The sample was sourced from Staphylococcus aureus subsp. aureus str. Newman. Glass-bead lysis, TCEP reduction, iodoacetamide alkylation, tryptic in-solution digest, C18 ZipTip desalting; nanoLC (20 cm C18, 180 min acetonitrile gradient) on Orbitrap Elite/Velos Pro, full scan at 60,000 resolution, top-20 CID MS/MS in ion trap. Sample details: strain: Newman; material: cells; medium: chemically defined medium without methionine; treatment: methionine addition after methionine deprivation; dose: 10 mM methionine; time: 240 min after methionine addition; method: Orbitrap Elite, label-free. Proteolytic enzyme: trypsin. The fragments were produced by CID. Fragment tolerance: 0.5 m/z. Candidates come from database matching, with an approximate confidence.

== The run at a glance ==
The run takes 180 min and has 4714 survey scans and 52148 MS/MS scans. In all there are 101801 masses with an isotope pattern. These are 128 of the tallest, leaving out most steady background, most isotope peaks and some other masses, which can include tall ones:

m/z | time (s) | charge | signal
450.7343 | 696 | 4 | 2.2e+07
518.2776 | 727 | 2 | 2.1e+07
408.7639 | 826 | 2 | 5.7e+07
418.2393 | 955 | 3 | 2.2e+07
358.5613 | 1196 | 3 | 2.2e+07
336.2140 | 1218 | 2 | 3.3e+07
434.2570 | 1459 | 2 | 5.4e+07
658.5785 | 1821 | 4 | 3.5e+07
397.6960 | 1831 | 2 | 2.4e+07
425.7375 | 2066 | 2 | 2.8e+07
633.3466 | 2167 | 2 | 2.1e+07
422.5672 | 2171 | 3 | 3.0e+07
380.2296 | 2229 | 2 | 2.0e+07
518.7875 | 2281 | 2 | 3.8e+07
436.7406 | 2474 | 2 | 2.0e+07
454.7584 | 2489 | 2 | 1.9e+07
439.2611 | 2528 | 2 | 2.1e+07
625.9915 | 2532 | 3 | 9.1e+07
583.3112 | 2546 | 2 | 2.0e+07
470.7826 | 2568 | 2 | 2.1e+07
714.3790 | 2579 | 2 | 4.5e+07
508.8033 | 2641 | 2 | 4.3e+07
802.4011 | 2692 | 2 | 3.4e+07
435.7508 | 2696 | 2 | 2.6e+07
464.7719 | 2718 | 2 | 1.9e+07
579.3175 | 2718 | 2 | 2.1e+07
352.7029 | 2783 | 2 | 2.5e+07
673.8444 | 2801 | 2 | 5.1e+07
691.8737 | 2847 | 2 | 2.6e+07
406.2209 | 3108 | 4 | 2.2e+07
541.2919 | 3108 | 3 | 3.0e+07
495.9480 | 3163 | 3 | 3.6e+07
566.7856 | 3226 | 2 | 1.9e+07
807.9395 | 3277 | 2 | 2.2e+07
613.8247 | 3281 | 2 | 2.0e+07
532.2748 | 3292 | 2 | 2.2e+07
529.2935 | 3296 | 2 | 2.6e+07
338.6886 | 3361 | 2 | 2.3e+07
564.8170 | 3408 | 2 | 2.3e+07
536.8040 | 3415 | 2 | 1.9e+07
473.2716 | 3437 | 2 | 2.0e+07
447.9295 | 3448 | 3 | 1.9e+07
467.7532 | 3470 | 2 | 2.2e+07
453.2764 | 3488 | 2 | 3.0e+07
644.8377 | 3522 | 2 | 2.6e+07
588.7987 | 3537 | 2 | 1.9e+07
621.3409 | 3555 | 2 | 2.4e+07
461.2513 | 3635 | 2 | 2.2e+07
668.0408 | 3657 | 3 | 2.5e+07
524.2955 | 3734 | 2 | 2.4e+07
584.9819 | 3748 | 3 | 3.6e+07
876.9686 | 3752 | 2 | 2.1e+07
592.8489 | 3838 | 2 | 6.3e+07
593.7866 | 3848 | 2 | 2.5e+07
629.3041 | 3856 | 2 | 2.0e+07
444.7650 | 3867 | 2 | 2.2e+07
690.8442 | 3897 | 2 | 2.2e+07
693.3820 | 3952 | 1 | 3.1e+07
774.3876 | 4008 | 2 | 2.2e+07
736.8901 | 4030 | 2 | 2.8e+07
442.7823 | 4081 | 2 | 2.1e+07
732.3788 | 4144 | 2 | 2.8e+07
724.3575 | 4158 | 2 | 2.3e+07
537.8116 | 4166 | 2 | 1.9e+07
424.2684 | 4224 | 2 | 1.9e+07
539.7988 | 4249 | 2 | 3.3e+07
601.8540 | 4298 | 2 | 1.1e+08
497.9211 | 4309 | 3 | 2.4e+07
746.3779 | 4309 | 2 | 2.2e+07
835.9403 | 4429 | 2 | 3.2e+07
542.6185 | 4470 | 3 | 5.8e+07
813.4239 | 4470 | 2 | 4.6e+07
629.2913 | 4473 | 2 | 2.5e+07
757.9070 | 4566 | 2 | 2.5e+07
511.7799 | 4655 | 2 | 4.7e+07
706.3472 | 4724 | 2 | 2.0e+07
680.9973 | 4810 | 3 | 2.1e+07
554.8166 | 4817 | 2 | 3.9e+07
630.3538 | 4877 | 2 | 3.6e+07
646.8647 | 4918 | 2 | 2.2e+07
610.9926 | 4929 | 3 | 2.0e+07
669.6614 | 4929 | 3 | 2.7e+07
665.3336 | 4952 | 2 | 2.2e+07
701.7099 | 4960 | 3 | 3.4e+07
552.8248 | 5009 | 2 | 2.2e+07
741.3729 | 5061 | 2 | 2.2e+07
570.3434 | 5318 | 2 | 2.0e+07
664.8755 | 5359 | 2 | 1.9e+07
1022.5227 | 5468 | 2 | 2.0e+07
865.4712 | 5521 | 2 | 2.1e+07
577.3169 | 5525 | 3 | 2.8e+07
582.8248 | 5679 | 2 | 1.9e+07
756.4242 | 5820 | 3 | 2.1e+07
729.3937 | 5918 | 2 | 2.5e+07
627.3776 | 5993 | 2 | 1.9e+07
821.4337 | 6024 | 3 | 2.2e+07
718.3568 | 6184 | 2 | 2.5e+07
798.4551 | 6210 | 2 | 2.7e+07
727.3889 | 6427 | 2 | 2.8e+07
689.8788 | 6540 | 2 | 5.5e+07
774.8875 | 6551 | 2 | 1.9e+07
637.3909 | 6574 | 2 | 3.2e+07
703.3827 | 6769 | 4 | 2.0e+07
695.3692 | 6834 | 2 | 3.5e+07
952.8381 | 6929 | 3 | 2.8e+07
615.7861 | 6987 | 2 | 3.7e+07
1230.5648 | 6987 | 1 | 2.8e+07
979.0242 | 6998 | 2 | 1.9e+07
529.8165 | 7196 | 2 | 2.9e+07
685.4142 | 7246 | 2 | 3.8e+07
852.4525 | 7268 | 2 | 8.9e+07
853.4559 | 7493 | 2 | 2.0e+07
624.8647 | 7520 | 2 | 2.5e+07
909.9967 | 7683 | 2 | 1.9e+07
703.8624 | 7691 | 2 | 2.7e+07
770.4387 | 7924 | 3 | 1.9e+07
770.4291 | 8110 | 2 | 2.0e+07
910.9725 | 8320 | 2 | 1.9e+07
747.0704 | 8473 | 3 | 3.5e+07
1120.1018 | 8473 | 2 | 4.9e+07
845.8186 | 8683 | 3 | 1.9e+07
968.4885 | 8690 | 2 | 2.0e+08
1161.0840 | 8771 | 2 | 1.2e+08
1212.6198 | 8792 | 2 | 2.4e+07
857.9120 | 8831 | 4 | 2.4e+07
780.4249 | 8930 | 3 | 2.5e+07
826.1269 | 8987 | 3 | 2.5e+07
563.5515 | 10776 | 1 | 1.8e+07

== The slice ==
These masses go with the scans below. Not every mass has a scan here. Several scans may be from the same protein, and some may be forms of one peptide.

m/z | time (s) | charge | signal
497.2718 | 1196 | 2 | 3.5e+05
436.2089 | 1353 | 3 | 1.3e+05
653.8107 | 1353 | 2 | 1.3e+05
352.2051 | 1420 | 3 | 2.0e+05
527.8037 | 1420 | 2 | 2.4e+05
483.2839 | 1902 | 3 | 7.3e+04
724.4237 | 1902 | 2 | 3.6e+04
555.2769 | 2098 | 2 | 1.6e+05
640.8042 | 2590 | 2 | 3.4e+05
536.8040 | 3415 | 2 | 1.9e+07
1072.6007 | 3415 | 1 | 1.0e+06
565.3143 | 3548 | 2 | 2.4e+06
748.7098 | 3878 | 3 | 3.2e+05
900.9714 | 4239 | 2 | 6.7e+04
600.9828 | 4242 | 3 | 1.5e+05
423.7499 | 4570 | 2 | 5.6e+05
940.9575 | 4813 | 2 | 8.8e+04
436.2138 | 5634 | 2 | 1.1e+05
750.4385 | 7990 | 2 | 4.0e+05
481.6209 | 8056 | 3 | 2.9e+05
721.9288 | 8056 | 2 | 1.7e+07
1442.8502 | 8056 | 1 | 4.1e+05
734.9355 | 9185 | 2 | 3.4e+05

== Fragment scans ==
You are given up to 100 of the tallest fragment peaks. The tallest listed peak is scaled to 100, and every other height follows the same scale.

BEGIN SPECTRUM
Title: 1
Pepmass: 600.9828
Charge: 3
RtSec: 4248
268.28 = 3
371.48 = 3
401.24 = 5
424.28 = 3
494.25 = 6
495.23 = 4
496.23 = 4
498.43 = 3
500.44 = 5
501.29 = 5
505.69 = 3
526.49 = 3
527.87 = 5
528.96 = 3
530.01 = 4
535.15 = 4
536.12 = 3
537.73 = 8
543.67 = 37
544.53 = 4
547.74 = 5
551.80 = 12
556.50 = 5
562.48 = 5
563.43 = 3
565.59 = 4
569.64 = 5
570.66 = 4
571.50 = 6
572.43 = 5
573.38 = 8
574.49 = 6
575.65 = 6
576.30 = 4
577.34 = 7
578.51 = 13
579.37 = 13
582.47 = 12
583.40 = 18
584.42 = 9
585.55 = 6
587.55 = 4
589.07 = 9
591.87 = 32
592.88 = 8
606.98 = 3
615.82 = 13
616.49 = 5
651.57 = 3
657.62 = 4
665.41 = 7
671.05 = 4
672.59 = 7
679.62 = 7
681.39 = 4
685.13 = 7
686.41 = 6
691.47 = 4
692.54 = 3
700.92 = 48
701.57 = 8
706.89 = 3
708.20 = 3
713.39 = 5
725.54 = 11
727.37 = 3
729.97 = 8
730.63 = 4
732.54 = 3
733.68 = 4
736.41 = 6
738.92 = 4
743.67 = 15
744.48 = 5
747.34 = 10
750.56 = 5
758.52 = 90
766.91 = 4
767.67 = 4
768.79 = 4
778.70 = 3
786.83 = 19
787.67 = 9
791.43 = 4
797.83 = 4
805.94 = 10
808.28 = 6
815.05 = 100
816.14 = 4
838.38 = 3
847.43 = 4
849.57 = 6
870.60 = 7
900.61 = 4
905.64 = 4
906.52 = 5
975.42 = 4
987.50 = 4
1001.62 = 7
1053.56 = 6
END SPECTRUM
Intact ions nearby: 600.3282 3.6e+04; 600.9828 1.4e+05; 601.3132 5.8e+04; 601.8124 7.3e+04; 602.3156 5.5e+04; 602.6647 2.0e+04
Peak labels:
747.34,y7
551.80,y10++ +NLK
615.82,y11++ +Q
700.92,y13++ +GL
758.52,y14++ +D
815.05,y15++ +I
543.67,y15+++
401.24,b4
805.94,y15-H2O++
Rank 1: ATIDGLQNLKN[Deamidated]AEDVAK
Assignment confidence: 50%
Close rivals: ATIDGLQN[Deamidated]LKNAEDVAK [20%]
The peaks do not settle the modification site.

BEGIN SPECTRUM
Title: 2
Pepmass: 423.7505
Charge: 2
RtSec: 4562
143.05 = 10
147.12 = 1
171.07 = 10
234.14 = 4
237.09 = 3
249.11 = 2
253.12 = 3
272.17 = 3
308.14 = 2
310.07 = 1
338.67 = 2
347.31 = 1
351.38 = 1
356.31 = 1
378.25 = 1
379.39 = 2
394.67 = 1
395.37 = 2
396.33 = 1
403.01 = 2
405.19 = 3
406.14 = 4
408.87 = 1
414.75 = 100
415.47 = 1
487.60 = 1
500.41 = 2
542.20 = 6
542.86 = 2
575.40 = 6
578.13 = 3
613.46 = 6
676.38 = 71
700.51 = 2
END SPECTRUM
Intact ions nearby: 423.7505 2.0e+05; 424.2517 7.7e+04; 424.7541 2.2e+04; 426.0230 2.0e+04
Peak labels:
234.14,y2 +SK
575.40,y5 +DIL
676.38,y6 +T
171.07,b2 +GI
272.17,b3 +T
613.46,b6 +DIL
700.51,b7 +S
143.05,a2
414.75,p-H2O++
Rank 1: GITDILSK
Assignment confidence: 99%

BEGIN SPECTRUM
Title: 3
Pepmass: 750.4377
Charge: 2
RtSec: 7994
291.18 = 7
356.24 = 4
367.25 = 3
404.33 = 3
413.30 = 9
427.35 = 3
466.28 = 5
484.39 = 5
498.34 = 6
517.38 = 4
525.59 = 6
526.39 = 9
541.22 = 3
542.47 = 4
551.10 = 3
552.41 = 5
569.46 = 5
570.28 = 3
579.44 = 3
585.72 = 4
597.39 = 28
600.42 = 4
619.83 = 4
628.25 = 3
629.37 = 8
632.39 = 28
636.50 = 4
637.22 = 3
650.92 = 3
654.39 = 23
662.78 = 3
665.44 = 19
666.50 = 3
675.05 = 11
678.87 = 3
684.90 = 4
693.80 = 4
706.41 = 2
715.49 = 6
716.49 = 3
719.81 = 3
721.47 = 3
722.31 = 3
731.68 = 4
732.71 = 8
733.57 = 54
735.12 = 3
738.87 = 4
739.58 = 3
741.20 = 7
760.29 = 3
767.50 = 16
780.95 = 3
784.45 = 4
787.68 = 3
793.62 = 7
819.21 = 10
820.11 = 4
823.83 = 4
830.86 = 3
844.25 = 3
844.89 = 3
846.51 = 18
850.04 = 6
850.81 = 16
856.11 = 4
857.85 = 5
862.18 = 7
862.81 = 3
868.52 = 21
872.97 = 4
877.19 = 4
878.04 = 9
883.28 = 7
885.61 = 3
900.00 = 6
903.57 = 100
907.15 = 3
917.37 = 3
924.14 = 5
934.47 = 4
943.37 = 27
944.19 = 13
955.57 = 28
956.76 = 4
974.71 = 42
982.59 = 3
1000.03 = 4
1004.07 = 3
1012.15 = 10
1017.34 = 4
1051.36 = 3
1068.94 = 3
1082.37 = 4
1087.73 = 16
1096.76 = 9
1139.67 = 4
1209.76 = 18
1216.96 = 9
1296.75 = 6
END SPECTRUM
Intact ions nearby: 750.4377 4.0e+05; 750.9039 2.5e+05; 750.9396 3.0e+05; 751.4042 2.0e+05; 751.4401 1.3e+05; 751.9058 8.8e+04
Peak labels: none made
Rank 1: unidentified

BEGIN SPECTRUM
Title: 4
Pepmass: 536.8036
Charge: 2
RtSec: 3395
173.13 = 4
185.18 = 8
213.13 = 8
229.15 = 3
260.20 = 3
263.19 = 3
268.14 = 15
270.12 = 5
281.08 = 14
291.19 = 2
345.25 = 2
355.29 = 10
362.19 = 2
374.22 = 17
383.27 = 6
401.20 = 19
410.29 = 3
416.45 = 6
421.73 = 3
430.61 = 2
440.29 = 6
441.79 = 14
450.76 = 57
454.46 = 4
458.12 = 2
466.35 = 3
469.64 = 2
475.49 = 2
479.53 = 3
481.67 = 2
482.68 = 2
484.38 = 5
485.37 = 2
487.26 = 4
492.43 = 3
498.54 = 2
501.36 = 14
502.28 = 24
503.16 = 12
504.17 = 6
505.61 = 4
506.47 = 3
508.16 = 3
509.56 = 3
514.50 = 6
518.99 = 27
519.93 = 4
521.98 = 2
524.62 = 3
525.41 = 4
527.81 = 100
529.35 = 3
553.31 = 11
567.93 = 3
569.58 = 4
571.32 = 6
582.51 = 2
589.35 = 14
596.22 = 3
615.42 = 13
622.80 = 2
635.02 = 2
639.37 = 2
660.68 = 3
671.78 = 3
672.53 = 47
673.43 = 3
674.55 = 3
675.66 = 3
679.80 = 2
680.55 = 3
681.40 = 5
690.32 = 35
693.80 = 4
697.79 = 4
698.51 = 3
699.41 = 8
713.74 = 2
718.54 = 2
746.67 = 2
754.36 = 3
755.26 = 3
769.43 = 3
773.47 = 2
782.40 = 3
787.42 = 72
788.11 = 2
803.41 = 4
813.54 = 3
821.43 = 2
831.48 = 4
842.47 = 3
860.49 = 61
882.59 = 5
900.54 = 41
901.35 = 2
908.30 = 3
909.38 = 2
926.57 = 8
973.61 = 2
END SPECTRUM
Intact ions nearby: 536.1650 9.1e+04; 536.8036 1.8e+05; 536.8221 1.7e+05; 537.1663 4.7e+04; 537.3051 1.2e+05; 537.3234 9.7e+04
Peak labels:
260.20,y2 +LK
374.22,y3 +N
502.28,y4 +Q
615.42,y5 +L
672.53,y6 +G
787.42,y7 +D
900.54,y8 +I
450.76,y8++
501.36,y9++ +T
173.13,b2 +AT
401.20,b4 +ID
458.12,b5 +G
571.32,b6 +L
699.41,b7 +Q
926.57,b9 +NL
769.43,y7-H2O
441.79,y8-H2O++
268.14,b3-H2O
383.27,b4-H2O
440.29,b5-H2O
553.31,b6-H2O
681.40,b7-H2O
527.81,p-H2O++
673.43,y6 M+1
901.35,y8 M+1
Rank 1: ATIDGLQNLK
Assignment confidence: 99%

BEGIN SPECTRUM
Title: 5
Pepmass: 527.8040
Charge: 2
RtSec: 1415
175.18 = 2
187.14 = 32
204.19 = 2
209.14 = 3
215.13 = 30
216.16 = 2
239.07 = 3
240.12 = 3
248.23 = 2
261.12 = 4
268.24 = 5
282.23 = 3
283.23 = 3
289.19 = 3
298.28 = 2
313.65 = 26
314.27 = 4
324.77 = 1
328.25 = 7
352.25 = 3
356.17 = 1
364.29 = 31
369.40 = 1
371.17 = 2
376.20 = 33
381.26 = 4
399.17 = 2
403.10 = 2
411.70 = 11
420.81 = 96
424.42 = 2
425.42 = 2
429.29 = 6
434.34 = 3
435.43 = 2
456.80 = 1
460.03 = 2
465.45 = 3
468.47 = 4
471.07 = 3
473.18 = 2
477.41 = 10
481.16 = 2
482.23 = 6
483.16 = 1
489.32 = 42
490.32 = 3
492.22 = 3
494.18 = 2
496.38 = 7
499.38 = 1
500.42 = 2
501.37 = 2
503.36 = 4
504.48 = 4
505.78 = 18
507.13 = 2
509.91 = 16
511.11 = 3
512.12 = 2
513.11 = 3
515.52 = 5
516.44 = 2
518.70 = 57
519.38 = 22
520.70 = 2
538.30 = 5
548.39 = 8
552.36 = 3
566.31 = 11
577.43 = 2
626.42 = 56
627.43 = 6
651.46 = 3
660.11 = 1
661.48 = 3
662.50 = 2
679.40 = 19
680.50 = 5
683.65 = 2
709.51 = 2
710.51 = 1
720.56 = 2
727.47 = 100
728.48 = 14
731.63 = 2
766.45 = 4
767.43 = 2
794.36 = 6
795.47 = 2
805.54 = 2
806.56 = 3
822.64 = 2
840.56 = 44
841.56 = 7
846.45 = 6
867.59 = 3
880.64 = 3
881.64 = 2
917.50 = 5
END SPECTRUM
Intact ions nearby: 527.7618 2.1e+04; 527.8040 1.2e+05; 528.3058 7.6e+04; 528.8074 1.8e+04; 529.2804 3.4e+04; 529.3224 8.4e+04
Peak labels:
175.18,y1 +R
289.19,y2 +N
376.20,y3 +S
489.32,y4 +L
626.42,y5 +H
313.65,y5++
727.47,y6 +T
364.29,y6++
840.56,y7 +I
420.81,y7++
477.41,y8++ +L
215.13,b2 +TL
328.25,b3 +I
429.29,b4 +T
566.31,b5 +H
679.40,b6 +L
766.45,b7 +S
880.64,b8 +N
411.70,y7-H2O++
548.39,b5-H2O
661.48,b6-H2O
187.14,a2
651.46,a6
518.70,p-H2O++
490.32,y4 M+1
627.43,y5 M+1
680.50,b6 M+1
728.48,y6 M+1
767.43,b7 M+1
841.56,y7 M+1
881.64,b8 M+1
Rank 1: TLITHLSNR
Assignment confidence: 99%

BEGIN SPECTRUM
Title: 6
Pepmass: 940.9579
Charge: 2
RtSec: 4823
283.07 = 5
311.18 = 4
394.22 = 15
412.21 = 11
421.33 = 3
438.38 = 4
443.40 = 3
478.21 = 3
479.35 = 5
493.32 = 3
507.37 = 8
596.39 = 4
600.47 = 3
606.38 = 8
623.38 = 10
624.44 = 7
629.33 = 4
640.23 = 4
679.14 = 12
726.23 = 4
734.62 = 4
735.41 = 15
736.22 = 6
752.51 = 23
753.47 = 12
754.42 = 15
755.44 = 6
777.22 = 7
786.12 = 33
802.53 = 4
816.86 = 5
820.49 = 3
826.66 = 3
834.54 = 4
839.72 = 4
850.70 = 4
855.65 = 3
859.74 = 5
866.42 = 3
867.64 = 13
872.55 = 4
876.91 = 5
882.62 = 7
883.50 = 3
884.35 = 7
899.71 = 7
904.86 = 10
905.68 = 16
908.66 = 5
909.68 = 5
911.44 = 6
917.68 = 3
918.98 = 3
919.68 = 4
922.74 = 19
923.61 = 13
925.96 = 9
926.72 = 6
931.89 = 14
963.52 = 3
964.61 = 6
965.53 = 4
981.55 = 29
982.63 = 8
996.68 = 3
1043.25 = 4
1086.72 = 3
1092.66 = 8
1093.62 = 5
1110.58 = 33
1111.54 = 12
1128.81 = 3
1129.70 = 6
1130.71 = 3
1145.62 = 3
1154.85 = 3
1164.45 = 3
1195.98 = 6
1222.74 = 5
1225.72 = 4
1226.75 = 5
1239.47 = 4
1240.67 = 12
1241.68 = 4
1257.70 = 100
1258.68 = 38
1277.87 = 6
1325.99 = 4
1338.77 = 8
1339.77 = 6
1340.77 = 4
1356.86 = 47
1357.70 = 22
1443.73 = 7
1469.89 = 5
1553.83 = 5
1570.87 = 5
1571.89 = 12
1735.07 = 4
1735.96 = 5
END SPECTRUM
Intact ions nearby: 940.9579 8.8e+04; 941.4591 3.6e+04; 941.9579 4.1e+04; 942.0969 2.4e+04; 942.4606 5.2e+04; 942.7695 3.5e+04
Peak labels:
438.38,y3 +QYK
623.38,y5 +GK
752.51,y6 +E
867.64,y7 +D
981.55,y8 +N
1110.58,y9 +E
1257.70,y10 +F
1356.86,y11 +V
679.14,y11++
1469.89,y12 +I
1570.87,y13 +T
786.12,y13++
311.18,b2 +YF
412.21,b3 +T
624.44,b5 +IV
1129.70,b9
1443.73,b12 +EGK
1571.89,b13 +Q
421.33,y3-NH3
963.52,y8-H2O
964.61,y8-NH3
1092.66,y9-H2O
1338.77,y11-H2O
394.22,b3-H2O
507.37,b4-H2O
882.62,b7-H2O
996.68,b8-H2O
596.39,a5
872.55,a7
735.41,y12++ or y6-NH3
1240.67,b10-H2O or y10-NH3
931.89,p-H2O++
883.50,b7-H2O M+1
965.53,y8-NH3 M+1
982.63,y8 M+1
1111.54,y9 M+1
1130.71,b9 M+1
1357.70,y11 M+1
Rank 1: YFTIVFENDEGKQYK
Assignment confidence: 99%

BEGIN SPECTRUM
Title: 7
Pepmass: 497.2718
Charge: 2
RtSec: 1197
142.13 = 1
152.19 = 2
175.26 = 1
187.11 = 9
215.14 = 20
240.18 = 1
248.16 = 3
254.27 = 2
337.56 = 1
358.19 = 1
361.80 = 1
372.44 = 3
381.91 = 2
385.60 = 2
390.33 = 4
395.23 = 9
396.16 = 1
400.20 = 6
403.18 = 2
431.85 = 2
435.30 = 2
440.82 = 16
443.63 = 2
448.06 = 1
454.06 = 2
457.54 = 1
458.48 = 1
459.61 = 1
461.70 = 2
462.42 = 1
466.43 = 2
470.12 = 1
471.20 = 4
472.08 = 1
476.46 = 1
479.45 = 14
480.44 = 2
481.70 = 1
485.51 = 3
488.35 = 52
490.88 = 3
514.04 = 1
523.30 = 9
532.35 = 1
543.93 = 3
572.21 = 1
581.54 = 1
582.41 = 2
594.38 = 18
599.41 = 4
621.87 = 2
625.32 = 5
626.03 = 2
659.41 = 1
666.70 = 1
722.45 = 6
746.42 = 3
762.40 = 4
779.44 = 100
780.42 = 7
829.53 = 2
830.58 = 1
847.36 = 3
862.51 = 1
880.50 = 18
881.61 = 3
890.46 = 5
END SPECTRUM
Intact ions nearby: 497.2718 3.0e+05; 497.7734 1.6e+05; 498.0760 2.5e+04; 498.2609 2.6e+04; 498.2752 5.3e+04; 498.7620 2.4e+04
Peak labels:
248.16,y2 +TK
395.23,y3 +F
523.30,y4 +Q
594.38,y5 +A
722.45,y6 +Q
779.44,y7 +G
390.33,y7++
880.50,y8 +T
440.82,y8++
215.14,b2 +IT
400.20,b4 +GQ
471.20,b5 +A
599.41,b6 +Q
746.42,b7 +F
847.36,b8 +T
762.40,y7-NH3
582.41,b6-NH3
829.53,b8-H2O
187.11,a2
488.35,p-H2O++
396.16,y3 M+1
472.08,b5 M+1
780.42,y7 M+1
830.58,b8-H2O M+1
881.61,y8 M+1
Rank 1: ITGQAQFTK
Assignment confidence: 99%

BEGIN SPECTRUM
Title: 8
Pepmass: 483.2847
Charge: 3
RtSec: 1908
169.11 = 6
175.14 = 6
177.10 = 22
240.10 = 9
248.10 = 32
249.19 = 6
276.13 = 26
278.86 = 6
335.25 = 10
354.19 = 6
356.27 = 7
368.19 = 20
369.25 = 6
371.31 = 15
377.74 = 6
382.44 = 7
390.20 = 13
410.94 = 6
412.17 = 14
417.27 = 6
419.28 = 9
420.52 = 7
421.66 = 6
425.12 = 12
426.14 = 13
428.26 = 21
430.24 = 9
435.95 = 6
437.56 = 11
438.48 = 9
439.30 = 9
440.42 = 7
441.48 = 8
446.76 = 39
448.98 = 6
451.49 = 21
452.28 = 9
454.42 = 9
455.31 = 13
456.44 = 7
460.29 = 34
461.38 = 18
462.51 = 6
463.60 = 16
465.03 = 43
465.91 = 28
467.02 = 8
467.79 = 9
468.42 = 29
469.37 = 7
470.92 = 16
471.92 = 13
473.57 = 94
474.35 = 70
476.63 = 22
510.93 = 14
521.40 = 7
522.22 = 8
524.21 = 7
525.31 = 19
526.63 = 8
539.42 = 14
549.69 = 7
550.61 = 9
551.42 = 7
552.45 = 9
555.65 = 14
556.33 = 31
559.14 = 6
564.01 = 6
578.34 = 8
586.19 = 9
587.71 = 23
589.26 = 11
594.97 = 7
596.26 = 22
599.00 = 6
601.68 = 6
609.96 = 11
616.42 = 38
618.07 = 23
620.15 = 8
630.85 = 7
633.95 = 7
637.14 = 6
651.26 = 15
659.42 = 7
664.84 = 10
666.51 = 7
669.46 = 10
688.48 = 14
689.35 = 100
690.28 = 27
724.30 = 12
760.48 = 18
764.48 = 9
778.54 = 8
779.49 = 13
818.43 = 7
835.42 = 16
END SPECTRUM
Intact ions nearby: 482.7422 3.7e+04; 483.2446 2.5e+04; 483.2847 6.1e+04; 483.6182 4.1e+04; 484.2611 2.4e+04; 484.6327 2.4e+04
Peak labels:
175.14,y1 +R
371.31,y3 +PV
428.26,y4 +G
556.33,y6 +AG
669.46,y7 +I
368.19,b4
465.03,b5 +P
522.22,b6 +G
779.49,b9 +TGV
390.20,b9++
446.76,b10++ +I
510.93,b12++ +AG
369.25,b4 M+1
Rank 1: KPAAPGTGVIAGGPVR
Assignment confidence: 99%

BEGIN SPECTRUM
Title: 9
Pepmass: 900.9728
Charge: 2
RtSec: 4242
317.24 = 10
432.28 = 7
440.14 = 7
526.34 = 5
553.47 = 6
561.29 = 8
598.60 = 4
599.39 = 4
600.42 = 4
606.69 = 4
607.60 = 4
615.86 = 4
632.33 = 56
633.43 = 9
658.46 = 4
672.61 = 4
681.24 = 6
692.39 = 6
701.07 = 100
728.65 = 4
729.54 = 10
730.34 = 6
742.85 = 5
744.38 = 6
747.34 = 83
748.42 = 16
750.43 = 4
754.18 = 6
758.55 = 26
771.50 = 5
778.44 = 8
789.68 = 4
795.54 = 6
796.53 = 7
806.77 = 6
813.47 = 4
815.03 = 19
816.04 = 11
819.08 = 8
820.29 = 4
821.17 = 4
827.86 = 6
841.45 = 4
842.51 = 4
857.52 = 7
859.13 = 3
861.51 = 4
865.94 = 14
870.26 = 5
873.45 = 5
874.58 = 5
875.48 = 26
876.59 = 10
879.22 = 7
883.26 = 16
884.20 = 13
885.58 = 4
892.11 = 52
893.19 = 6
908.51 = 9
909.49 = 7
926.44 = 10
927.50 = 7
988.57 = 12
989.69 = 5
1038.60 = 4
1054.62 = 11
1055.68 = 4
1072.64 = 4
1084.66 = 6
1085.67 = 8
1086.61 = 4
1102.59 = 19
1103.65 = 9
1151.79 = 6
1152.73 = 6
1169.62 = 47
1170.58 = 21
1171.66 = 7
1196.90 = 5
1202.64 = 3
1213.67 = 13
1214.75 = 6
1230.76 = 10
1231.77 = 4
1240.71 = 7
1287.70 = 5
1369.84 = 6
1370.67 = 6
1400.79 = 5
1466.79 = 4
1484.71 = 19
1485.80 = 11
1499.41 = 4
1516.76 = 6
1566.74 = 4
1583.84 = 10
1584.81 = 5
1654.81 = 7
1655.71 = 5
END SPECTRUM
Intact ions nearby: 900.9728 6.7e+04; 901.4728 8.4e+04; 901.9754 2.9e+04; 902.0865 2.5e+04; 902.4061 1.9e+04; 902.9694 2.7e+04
Against scan 4, the neutral mass is about 728.34 Da heavier. Shared peaks include that scan's b9. Moved by the same mass, divided by the ion's charge: that scan's y2 to 988.57 (y9 here), y3 to 1102.59 (y10 here), y4 to 1230.76 (y11 here), y6 to 1400.79 (y13 here), y8++ to 815.03 (y15++ here).
Peak labels:
317.24,y3 +VAK
432.28,y4 +D
561.29,y5 +E
632.33,y6 +A
747.34,y7 +N[Deamidated]
875.48,y8 +K
988.57,y9 +L
1102.59,y10 +N
1230.76,y11 +Q
615.86,y11++
1400.79,y13 +GL
701.07,y13++
758.55,y14++ +D
815.03,y15++ +I
865.94,y16++ +T
813.47,b8
926.44,b9 +L
1054.62,b10 +K
1169.62,b11 +N[Deamidated]
1240.71,b12 +A
1369.84,b13 +E
1484.71,b14 +D
1583.84,b15 +V
1654.81,b16 +A
857.52,y8-H2O
1084.66,y10-H2O
1213.67,y11-NH3
440.14,b5-H2O
908.51,b9-H2O
1466.79,b14-H2O
1566.74,b15-NH3
892.11,p-H2O++
633.43,y6 M+1
748.42,y7 M+1
876.59,y8 M+1
927.50,b9 M+1
989.69,y9 M+1
1055.68,b10 M+1
1103.65,y10 M+1
1170.58,b11 M+1
1214.75,y11-NH3 M+1
1231.77,y11 M+1
1370.67,b13 M+1
1485.80,b14 M+1
1584.81,b15 M+1
1655.71,b16 M+1
Rank 1: ATIDGLQNLKN[Deamidated]AEDVAK
Assignment confidence: 99%

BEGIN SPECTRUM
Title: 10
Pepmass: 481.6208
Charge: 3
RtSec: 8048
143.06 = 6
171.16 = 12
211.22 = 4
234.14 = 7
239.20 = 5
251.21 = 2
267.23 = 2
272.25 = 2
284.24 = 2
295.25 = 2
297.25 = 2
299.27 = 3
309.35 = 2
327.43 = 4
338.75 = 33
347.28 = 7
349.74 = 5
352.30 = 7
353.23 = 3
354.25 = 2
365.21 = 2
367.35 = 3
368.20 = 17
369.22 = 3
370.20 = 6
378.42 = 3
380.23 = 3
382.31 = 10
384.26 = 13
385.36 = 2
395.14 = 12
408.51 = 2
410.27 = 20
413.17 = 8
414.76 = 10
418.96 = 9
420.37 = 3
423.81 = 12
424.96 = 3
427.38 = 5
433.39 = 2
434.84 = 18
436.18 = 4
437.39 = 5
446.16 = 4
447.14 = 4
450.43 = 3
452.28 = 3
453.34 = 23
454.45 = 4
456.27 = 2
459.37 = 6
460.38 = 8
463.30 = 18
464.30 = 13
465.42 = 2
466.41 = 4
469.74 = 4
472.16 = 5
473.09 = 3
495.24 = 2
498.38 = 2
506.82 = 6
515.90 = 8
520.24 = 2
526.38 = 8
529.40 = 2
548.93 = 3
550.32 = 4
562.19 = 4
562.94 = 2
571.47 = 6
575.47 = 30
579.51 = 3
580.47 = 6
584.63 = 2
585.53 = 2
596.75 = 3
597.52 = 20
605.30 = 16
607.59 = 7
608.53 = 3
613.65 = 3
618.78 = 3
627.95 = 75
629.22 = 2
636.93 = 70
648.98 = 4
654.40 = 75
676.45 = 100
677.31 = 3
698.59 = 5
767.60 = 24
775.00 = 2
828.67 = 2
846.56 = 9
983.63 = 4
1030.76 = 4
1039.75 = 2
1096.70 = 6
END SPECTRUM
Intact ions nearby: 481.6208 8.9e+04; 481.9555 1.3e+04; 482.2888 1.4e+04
Relative to scan 2, this peptide measures about 596.35 Da heavier. Shared peaks include scan 2's y2, y5 and y6. Shifted by that mass: scan 2's b2 to 767.60 (b8 here).
Peak labels:
234.14,y2 +SK
347.28,y3 +L
460.38,y4 +I
575.47,y5 +D
676.45,y6 +T
338.75,y6++
846.56,y8 +GI
423.81,y8++
459.37,y9++ +A
1030.76,y10 +L
515.90,y10++
636.93,y12++ +LE
171.16,b2 +AV
284.24,b3 +L
413.17,b4 +E
526.38,b5 +L
597.52,b6 +A
654.40,b7 +G
767.60,b8 +I
384.26,b8++
434.84,b9++ +T
983.63,b10 +D
1096.70,b11 +I
605.30,b12++ +L
414.76,y8-H2O++
627.95,y12-H2O++
395.14,y7++ or b4-H2O
677.31,y6 M+1
Rank 1: AVLELAGITDILSK
Assignment confidence: 99%

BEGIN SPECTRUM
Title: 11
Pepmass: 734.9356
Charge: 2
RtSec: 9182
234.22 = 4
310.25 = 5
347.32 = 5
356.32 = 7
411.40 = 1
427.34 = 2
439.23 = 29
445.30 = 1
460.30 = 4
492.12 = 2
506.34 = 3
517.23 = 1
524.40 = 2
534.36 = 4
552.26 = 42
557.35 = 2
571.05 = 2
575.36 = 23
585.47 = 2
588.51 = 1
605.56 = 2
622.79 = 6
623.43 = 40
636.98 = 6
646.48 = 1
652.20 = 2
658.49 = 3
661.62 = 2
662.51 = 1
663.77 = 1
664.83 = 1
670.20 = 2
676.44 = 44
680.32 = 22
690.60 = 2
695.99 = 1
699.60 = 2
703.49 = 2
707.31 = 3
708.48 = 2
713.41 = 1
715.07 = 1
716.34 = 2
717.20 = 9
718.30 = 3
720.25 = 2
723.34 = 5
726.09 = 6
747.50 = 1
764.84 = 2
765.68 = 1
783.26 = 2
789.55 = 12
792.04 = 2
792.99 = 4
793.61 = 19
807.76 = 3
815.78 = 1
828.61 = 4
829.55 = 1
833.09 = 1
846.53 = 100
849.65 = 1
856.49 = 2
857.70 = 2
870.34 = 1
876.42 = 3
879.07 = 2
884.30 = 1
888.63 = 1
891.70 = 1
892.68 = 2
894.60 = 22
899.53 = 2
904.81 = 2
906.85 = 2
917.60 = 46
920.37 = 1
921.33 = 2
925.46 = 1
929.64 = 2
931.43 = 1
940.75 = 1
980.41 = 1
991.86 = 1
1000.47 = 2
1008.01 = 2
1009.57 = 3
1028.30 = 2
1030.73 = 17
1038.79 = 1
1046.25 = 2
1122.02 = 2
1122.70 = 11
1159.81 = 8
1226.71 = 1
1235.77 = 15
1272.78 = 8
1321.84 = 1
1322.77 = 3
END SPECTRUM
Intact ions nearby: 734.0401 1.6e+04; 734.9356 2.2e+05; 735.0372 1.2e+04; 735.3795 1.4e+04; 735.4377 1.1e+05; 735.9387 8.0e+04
Against scan 10, the neutral mass is about 26.02 Da heavier. The peaks in common include scan 10's y2, y3, y4, y5, y6, y8, y10 and y12++. Moved by the same mass: scan 10's b3 to 310.25, b4 to 439.23, b5 to 552.26, b6 to 623.43, b7 to 680.32.
Peak labels:
234.22,y2 +SK
347.32,y3 +L
460.30,y4 +I
575.36,y5 +D
676.44,y6 +T
789.55,y7 +I
846.53,y8 +G
917.60,y9 +A
1030.73,y10 +L
1159.81,y11 +E
1272.78,y12 +L
636.98,y12++
310.25,b3 +[Delta:H(2)C(2)]-AVL
439.23,b4 +E
552.26,b5 +L
623.43,b6 +A
680.32,b7 +G
793.61,b8 +I
894.60,b9 +T
1009.57,b10 +D
1122.70,b11 +I
1235.77,b12 +L
1322.77,b13 +S
557.35,y5-H2O
658.49,y6-H2O
828.61,y8-H2O
899.53,y9-H2O
534.36,b5-H2O
726.09,p-H2O++
Rank 1: [Delta:H(2)C(2)]-AVLELAGITDILSK
Assignment confidence: 90%

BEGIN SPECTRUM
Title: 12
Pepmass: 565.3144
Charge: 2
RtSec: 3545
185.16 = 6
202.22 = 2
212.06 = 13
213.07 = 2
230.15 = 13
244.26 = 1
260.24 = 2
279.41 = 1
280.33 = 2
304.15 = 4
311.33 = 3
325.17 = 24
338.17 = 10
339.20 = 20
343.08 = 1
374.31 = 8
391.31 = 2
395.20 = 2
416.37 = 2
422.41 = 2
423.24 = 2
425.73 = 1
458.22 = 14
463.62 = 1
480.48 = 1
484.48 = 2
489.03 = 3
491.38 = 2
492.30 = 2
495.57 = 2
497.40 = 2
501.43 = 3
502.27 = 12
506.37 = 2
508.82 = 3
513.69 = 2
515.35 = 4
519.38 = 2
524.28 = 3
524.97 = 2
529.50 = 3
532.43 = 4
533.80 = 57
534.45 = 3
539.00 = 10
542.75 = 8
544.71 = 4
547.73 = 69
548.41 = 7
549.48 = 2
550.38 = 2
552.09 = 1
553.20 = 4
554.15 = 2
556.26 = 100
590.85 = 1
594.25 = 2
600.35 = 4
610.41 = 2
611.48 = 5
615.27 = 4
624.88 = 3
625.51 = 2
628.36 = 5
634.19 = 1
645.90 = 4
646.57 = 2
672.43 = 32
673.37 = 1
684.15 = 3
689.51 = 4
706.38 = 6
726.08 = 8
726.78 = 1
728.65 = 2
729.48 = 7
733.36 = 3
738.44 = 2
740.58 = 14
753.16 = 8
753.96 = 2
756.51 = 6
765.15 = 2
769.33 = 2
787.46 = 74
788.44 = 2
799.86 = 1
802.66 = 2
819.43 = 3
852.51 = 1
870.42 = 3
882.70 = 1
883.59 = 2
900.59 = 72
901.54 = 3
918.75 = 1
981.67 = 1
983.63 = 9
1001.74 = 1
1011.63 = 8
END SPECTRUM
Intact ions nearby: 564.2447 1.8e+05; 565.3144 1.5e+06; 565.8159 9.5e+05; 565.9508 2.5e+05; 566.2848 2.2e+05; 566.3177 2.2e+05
Relative to scan 4, this peptide measures about 57.02 Da heavier. Recurring here: that scan's y3, y4, y6, y7, y8 and y9++. Moved by the same mass: scan 4's b2 to 230.15, b4 to 458.22, b5 to 515.35, b6 to 628.36, b7 to 756.51.
Peak labels:
374.31,y3 +NLK
502.27,y4 +Q
672.43,y6 +GL
787.46,y7 +D
900.59,y8 +I
501.43,y9++ +T
230.15,b2 +[Carbamidomethyl]-AT
458.22,b4 +ID
515.35,b5 +G
628.36,b6 +L
756.51,b7 +Q
870.42,b8 +N
983.63,b9 +L
883.59,y8-NH3
212.06,b2-H2O
325.17,b3-H2O
600.35,a6
556.26,p-H2O++
673.37,y6 M+1
788.44,y7 M+1
901.54,y8 M+1
Rank 1: [Carbamidomethyl]-ATIDGLQNLK
Assignment confidence: 80%

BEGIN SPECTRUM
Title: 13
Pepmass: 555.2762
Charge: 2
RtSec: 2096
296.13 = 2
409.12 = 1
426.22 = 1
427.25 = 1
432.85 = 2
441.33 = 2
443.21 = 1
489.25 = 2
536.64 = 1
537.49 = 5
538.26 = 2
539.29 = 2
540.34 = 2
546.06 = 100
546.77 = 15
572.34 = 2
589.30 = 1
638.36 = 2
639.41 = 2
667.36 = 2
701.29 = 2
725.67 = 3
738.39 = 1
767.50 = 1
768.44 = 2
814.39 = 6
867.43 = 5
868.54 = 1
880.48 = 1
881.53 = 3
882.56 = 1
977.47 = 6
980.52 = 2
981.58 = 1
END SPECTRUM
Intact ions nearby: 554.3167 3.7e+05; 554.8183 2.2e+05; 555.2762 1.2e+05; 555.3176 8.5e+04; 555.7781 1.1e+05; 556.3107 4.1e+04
Peak labels:
296.13,y2 +YN
867.43,y7
572.34,b5
701.29,b6 +E
814.39,b7 +L
546.06,p-H2O++
868.54,y7 M+1
Rank 1: [Carbamidomethyl]-GKTVEELYN
Assignment confidence: 50%
Close rivals: GK[Carbamidomethyl]TVEELYN [20%]
The peaks do not settle the modification site.

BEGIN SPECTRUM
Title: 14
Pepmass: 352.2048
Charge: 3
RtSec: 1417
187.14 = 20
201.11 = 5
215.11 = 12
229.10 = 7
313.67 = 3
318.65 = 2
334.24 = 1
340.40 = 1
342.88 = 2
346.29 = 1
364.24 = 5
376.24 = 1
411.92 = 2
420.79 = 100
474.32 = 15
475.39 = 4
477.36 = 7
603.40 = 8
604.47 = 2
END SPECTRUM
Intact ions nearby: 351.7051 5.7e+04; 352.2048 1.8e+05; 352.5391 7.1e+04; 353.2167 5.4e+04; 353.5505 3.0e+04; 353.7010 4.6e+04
The same neutral mass as scan 5, in a different charge state and at about the same time. Recurring here: scan 5's y3, y5++, y6++, y7++ and y8++.
Peak labels:
376.24,y3 +SNR
313.67,y5++ +HL
364.24,y6++ +T
420.79,y7++ +I
477.36,y8++ +L
318.65,y8+++
187.14,a2
215.11,b2 or b4++
Rank 1: TLITHLSNR
Assignment confidence: 99%

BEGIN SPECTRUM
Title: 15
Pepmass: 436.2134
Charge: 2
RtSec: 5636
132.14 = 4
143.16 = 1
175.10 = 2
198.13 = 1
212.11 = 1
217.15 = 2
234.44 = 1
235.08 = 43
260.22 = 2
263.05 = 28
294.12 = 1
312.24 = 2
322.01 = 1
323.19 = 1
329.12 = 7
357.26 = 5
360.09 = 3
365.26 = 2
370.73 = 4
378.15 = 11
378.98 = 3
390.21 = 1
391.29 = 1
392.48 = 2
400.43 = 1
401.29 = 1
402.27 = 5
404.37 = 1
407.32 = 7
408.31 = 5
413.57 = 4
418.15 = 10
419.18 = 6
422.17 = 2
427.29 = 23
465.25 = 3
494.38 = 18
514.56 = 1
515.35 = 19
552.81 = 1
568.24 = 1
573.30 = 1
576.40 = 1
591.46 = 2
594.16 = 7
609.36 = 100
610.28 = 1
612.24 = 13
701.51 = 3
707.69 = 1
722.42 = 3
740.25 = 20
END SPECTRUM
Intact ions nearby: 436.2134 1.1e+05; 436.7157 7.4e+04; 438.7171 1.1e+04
Peak labels:
132.14,y1 +I
260.22,y2 +K
407.32,y3 +F
494.38,y4 +S
609.36,y5 +D
263.05,b2 +DF
378.15,b3 +D
465.25,b4 +S
612.24,b5 +F
740.25,b6 +K
591.46,y5-H2O
360.09,b3-H2O
594.16,b5-H2O
722.42,b6-H2O
235.08,a2
427.29,p-H2O++
378.98,b3 M+1
610.28,y5 M+1
Rank 1: DFDSFKI
Assignment confidence: 99%

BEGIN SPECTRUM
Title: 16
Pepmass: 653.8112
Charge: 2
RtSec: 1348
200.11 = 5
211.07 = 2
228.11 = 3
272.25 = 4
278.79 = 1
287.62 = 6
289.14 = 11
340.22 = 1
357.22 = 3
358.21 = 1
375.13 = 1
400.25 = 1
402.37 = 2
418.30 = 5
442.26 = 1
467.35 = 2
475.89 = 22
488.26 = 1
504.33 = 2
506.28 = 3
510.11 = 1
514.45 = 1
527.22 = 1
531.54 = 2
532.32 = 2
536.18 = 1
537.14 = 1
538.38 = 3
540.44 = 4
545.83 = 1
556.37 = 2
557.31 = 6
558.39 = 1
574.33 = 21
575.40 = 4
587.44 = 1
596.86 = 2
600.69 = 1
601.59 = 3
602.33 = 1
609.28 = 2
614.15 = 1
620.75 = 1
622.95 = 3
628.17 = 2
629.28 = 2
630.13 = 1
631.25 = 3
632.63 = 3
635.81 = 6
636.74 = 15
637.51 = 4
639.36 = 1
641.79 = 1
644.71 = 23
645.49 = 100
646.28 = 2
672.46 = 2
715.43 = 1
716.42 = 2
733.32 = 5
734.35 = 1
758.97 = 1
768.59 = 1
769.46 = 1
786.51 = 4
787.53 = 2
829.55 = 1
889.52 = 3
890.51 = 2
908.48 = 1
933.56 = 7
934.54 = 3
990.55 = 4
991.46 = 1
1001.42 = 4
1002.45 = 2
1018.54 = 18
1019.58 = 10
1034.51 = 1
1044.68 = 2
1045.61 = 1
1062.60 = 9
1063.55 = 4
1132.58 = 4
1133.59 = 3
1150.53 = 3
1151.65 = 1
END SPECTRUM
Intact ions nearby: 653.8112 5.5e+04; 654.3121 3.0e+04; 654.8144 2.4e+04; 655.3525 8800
Peak labels:
289.14,y2 +NR
418.30,y3 +E
574.33,y4 +R
475.89,y7++ +FND
540.44,y8++ +E
596.86,y9++ +I
228.11,b2 +NI
357.22,b3 +E
733.32,b6 +FND
889.52,b7 +R
1018.54,b8 +E
1132.58,b9 +N
272.25,y2-NH3
557.31,y4-NH3
933.56,y7-NH3
1062.60,y8-NH3
1001.42,b8-NH3
200.11,a2
990.55,a8
644.71,p-H2O++
358.21,b3 M+1
558.39,y4-NH3 M+1
575.40,y4 M+1
734.35,b6 M+1
890.51,b7 M+1
934.54,y7-NH3 M+1
1002.45,b8-NH3 M+1
1019.58,b8 M+1
1063.55,y8-NH3 M+1
1133.59,b9 M+1
Rank 1: NIEFNDRENR
Assignment confidence: 99%

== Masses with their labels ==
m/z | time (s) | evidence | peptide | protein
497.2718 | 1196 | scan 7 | ITGQAQFTK | Uncharacterized protein (A0A0H3K6Q0)
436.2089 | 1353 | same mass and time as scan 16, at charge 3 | NIEFNDRENR | Uncharacterized protein (A0A0H3K6Q0)
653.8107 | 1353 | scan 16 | NIEFNDRENR | Uncharacterized protein (A0A0H3K6Q0)
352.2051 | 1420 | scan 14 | TLITHLSNR | rnz
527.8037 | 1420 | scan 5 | TLITHLSNR | rnz
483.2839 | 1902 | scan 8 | KPAAPGTGVIAGGPVR | rpsE
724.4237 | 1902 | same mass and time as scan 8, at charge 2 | KPAAPGTGVIAGGPVR | rpsE
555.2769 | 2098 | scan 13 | [Carbamidomethyl]-GKTVEELYN (only a guess) | rpsE, if the peptide is right
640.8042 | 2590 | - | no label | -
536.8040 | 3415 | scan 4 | ATIDGLQNLK | rpsE
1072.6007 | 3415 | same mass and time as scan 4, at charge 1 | ATIDGLQNLK | rpsE
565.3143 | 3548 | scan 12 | [Carbamidomethyl]-ATIDGLQNLK (uncertain) | rpsE, if the peptide is right
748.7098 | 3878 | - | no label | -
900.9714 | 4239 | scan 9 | ATIDGLQNLKN[Deamidated]AEDVAK | rpsE
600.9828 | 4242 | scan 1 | ATIDGLQNLKN[Deamidated]AEDVAK (uncertain) | rpsE, if the peptide is right
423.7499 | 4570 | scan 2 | GITDILSK | rpsE
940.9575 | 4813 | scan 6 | YFTIVFENDEGKQYK | Uncharacterized protein (A0A0H3K6Q0)
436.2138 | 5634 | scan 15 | DFDSFKI | rnz
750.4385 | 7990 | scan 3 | no label | -
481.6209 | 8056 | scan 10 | AVLELAGITDILSK | rpsE
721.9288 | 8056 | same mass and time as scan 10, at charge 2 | AVLELAGITDILSK | rpsE
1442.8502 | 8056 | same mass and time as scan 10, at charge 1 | AVLELAGITDILSK | rpsE
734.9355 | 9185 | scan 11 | [Delta:H(2)C(2)]-AVLELAGITDILSK | rpsE

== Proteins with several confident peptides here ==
- Scans 2, 4, 8, 9, 10 and 11: 5 peptides of Small ribosomal subunit protein uS5 (rpsE, P66578). These scans cover residues 97-126 and 139-155 of its 166 residues. Scans 1, 12 and 13 may belong here too.
- Scans 5, 14 and 15: 2 peptides of Ribonuclease Z (rnz, A6QH51). These scans cover residues 265-273 and 300-306 of its 306 residues.
- Scans 6, 7 and 16: 3 peptides of Uncharacterized protein (NWMN_0272, A0A0H3K6Q0). These scans cover residues 3-11 and 36-60 of its 183 residues.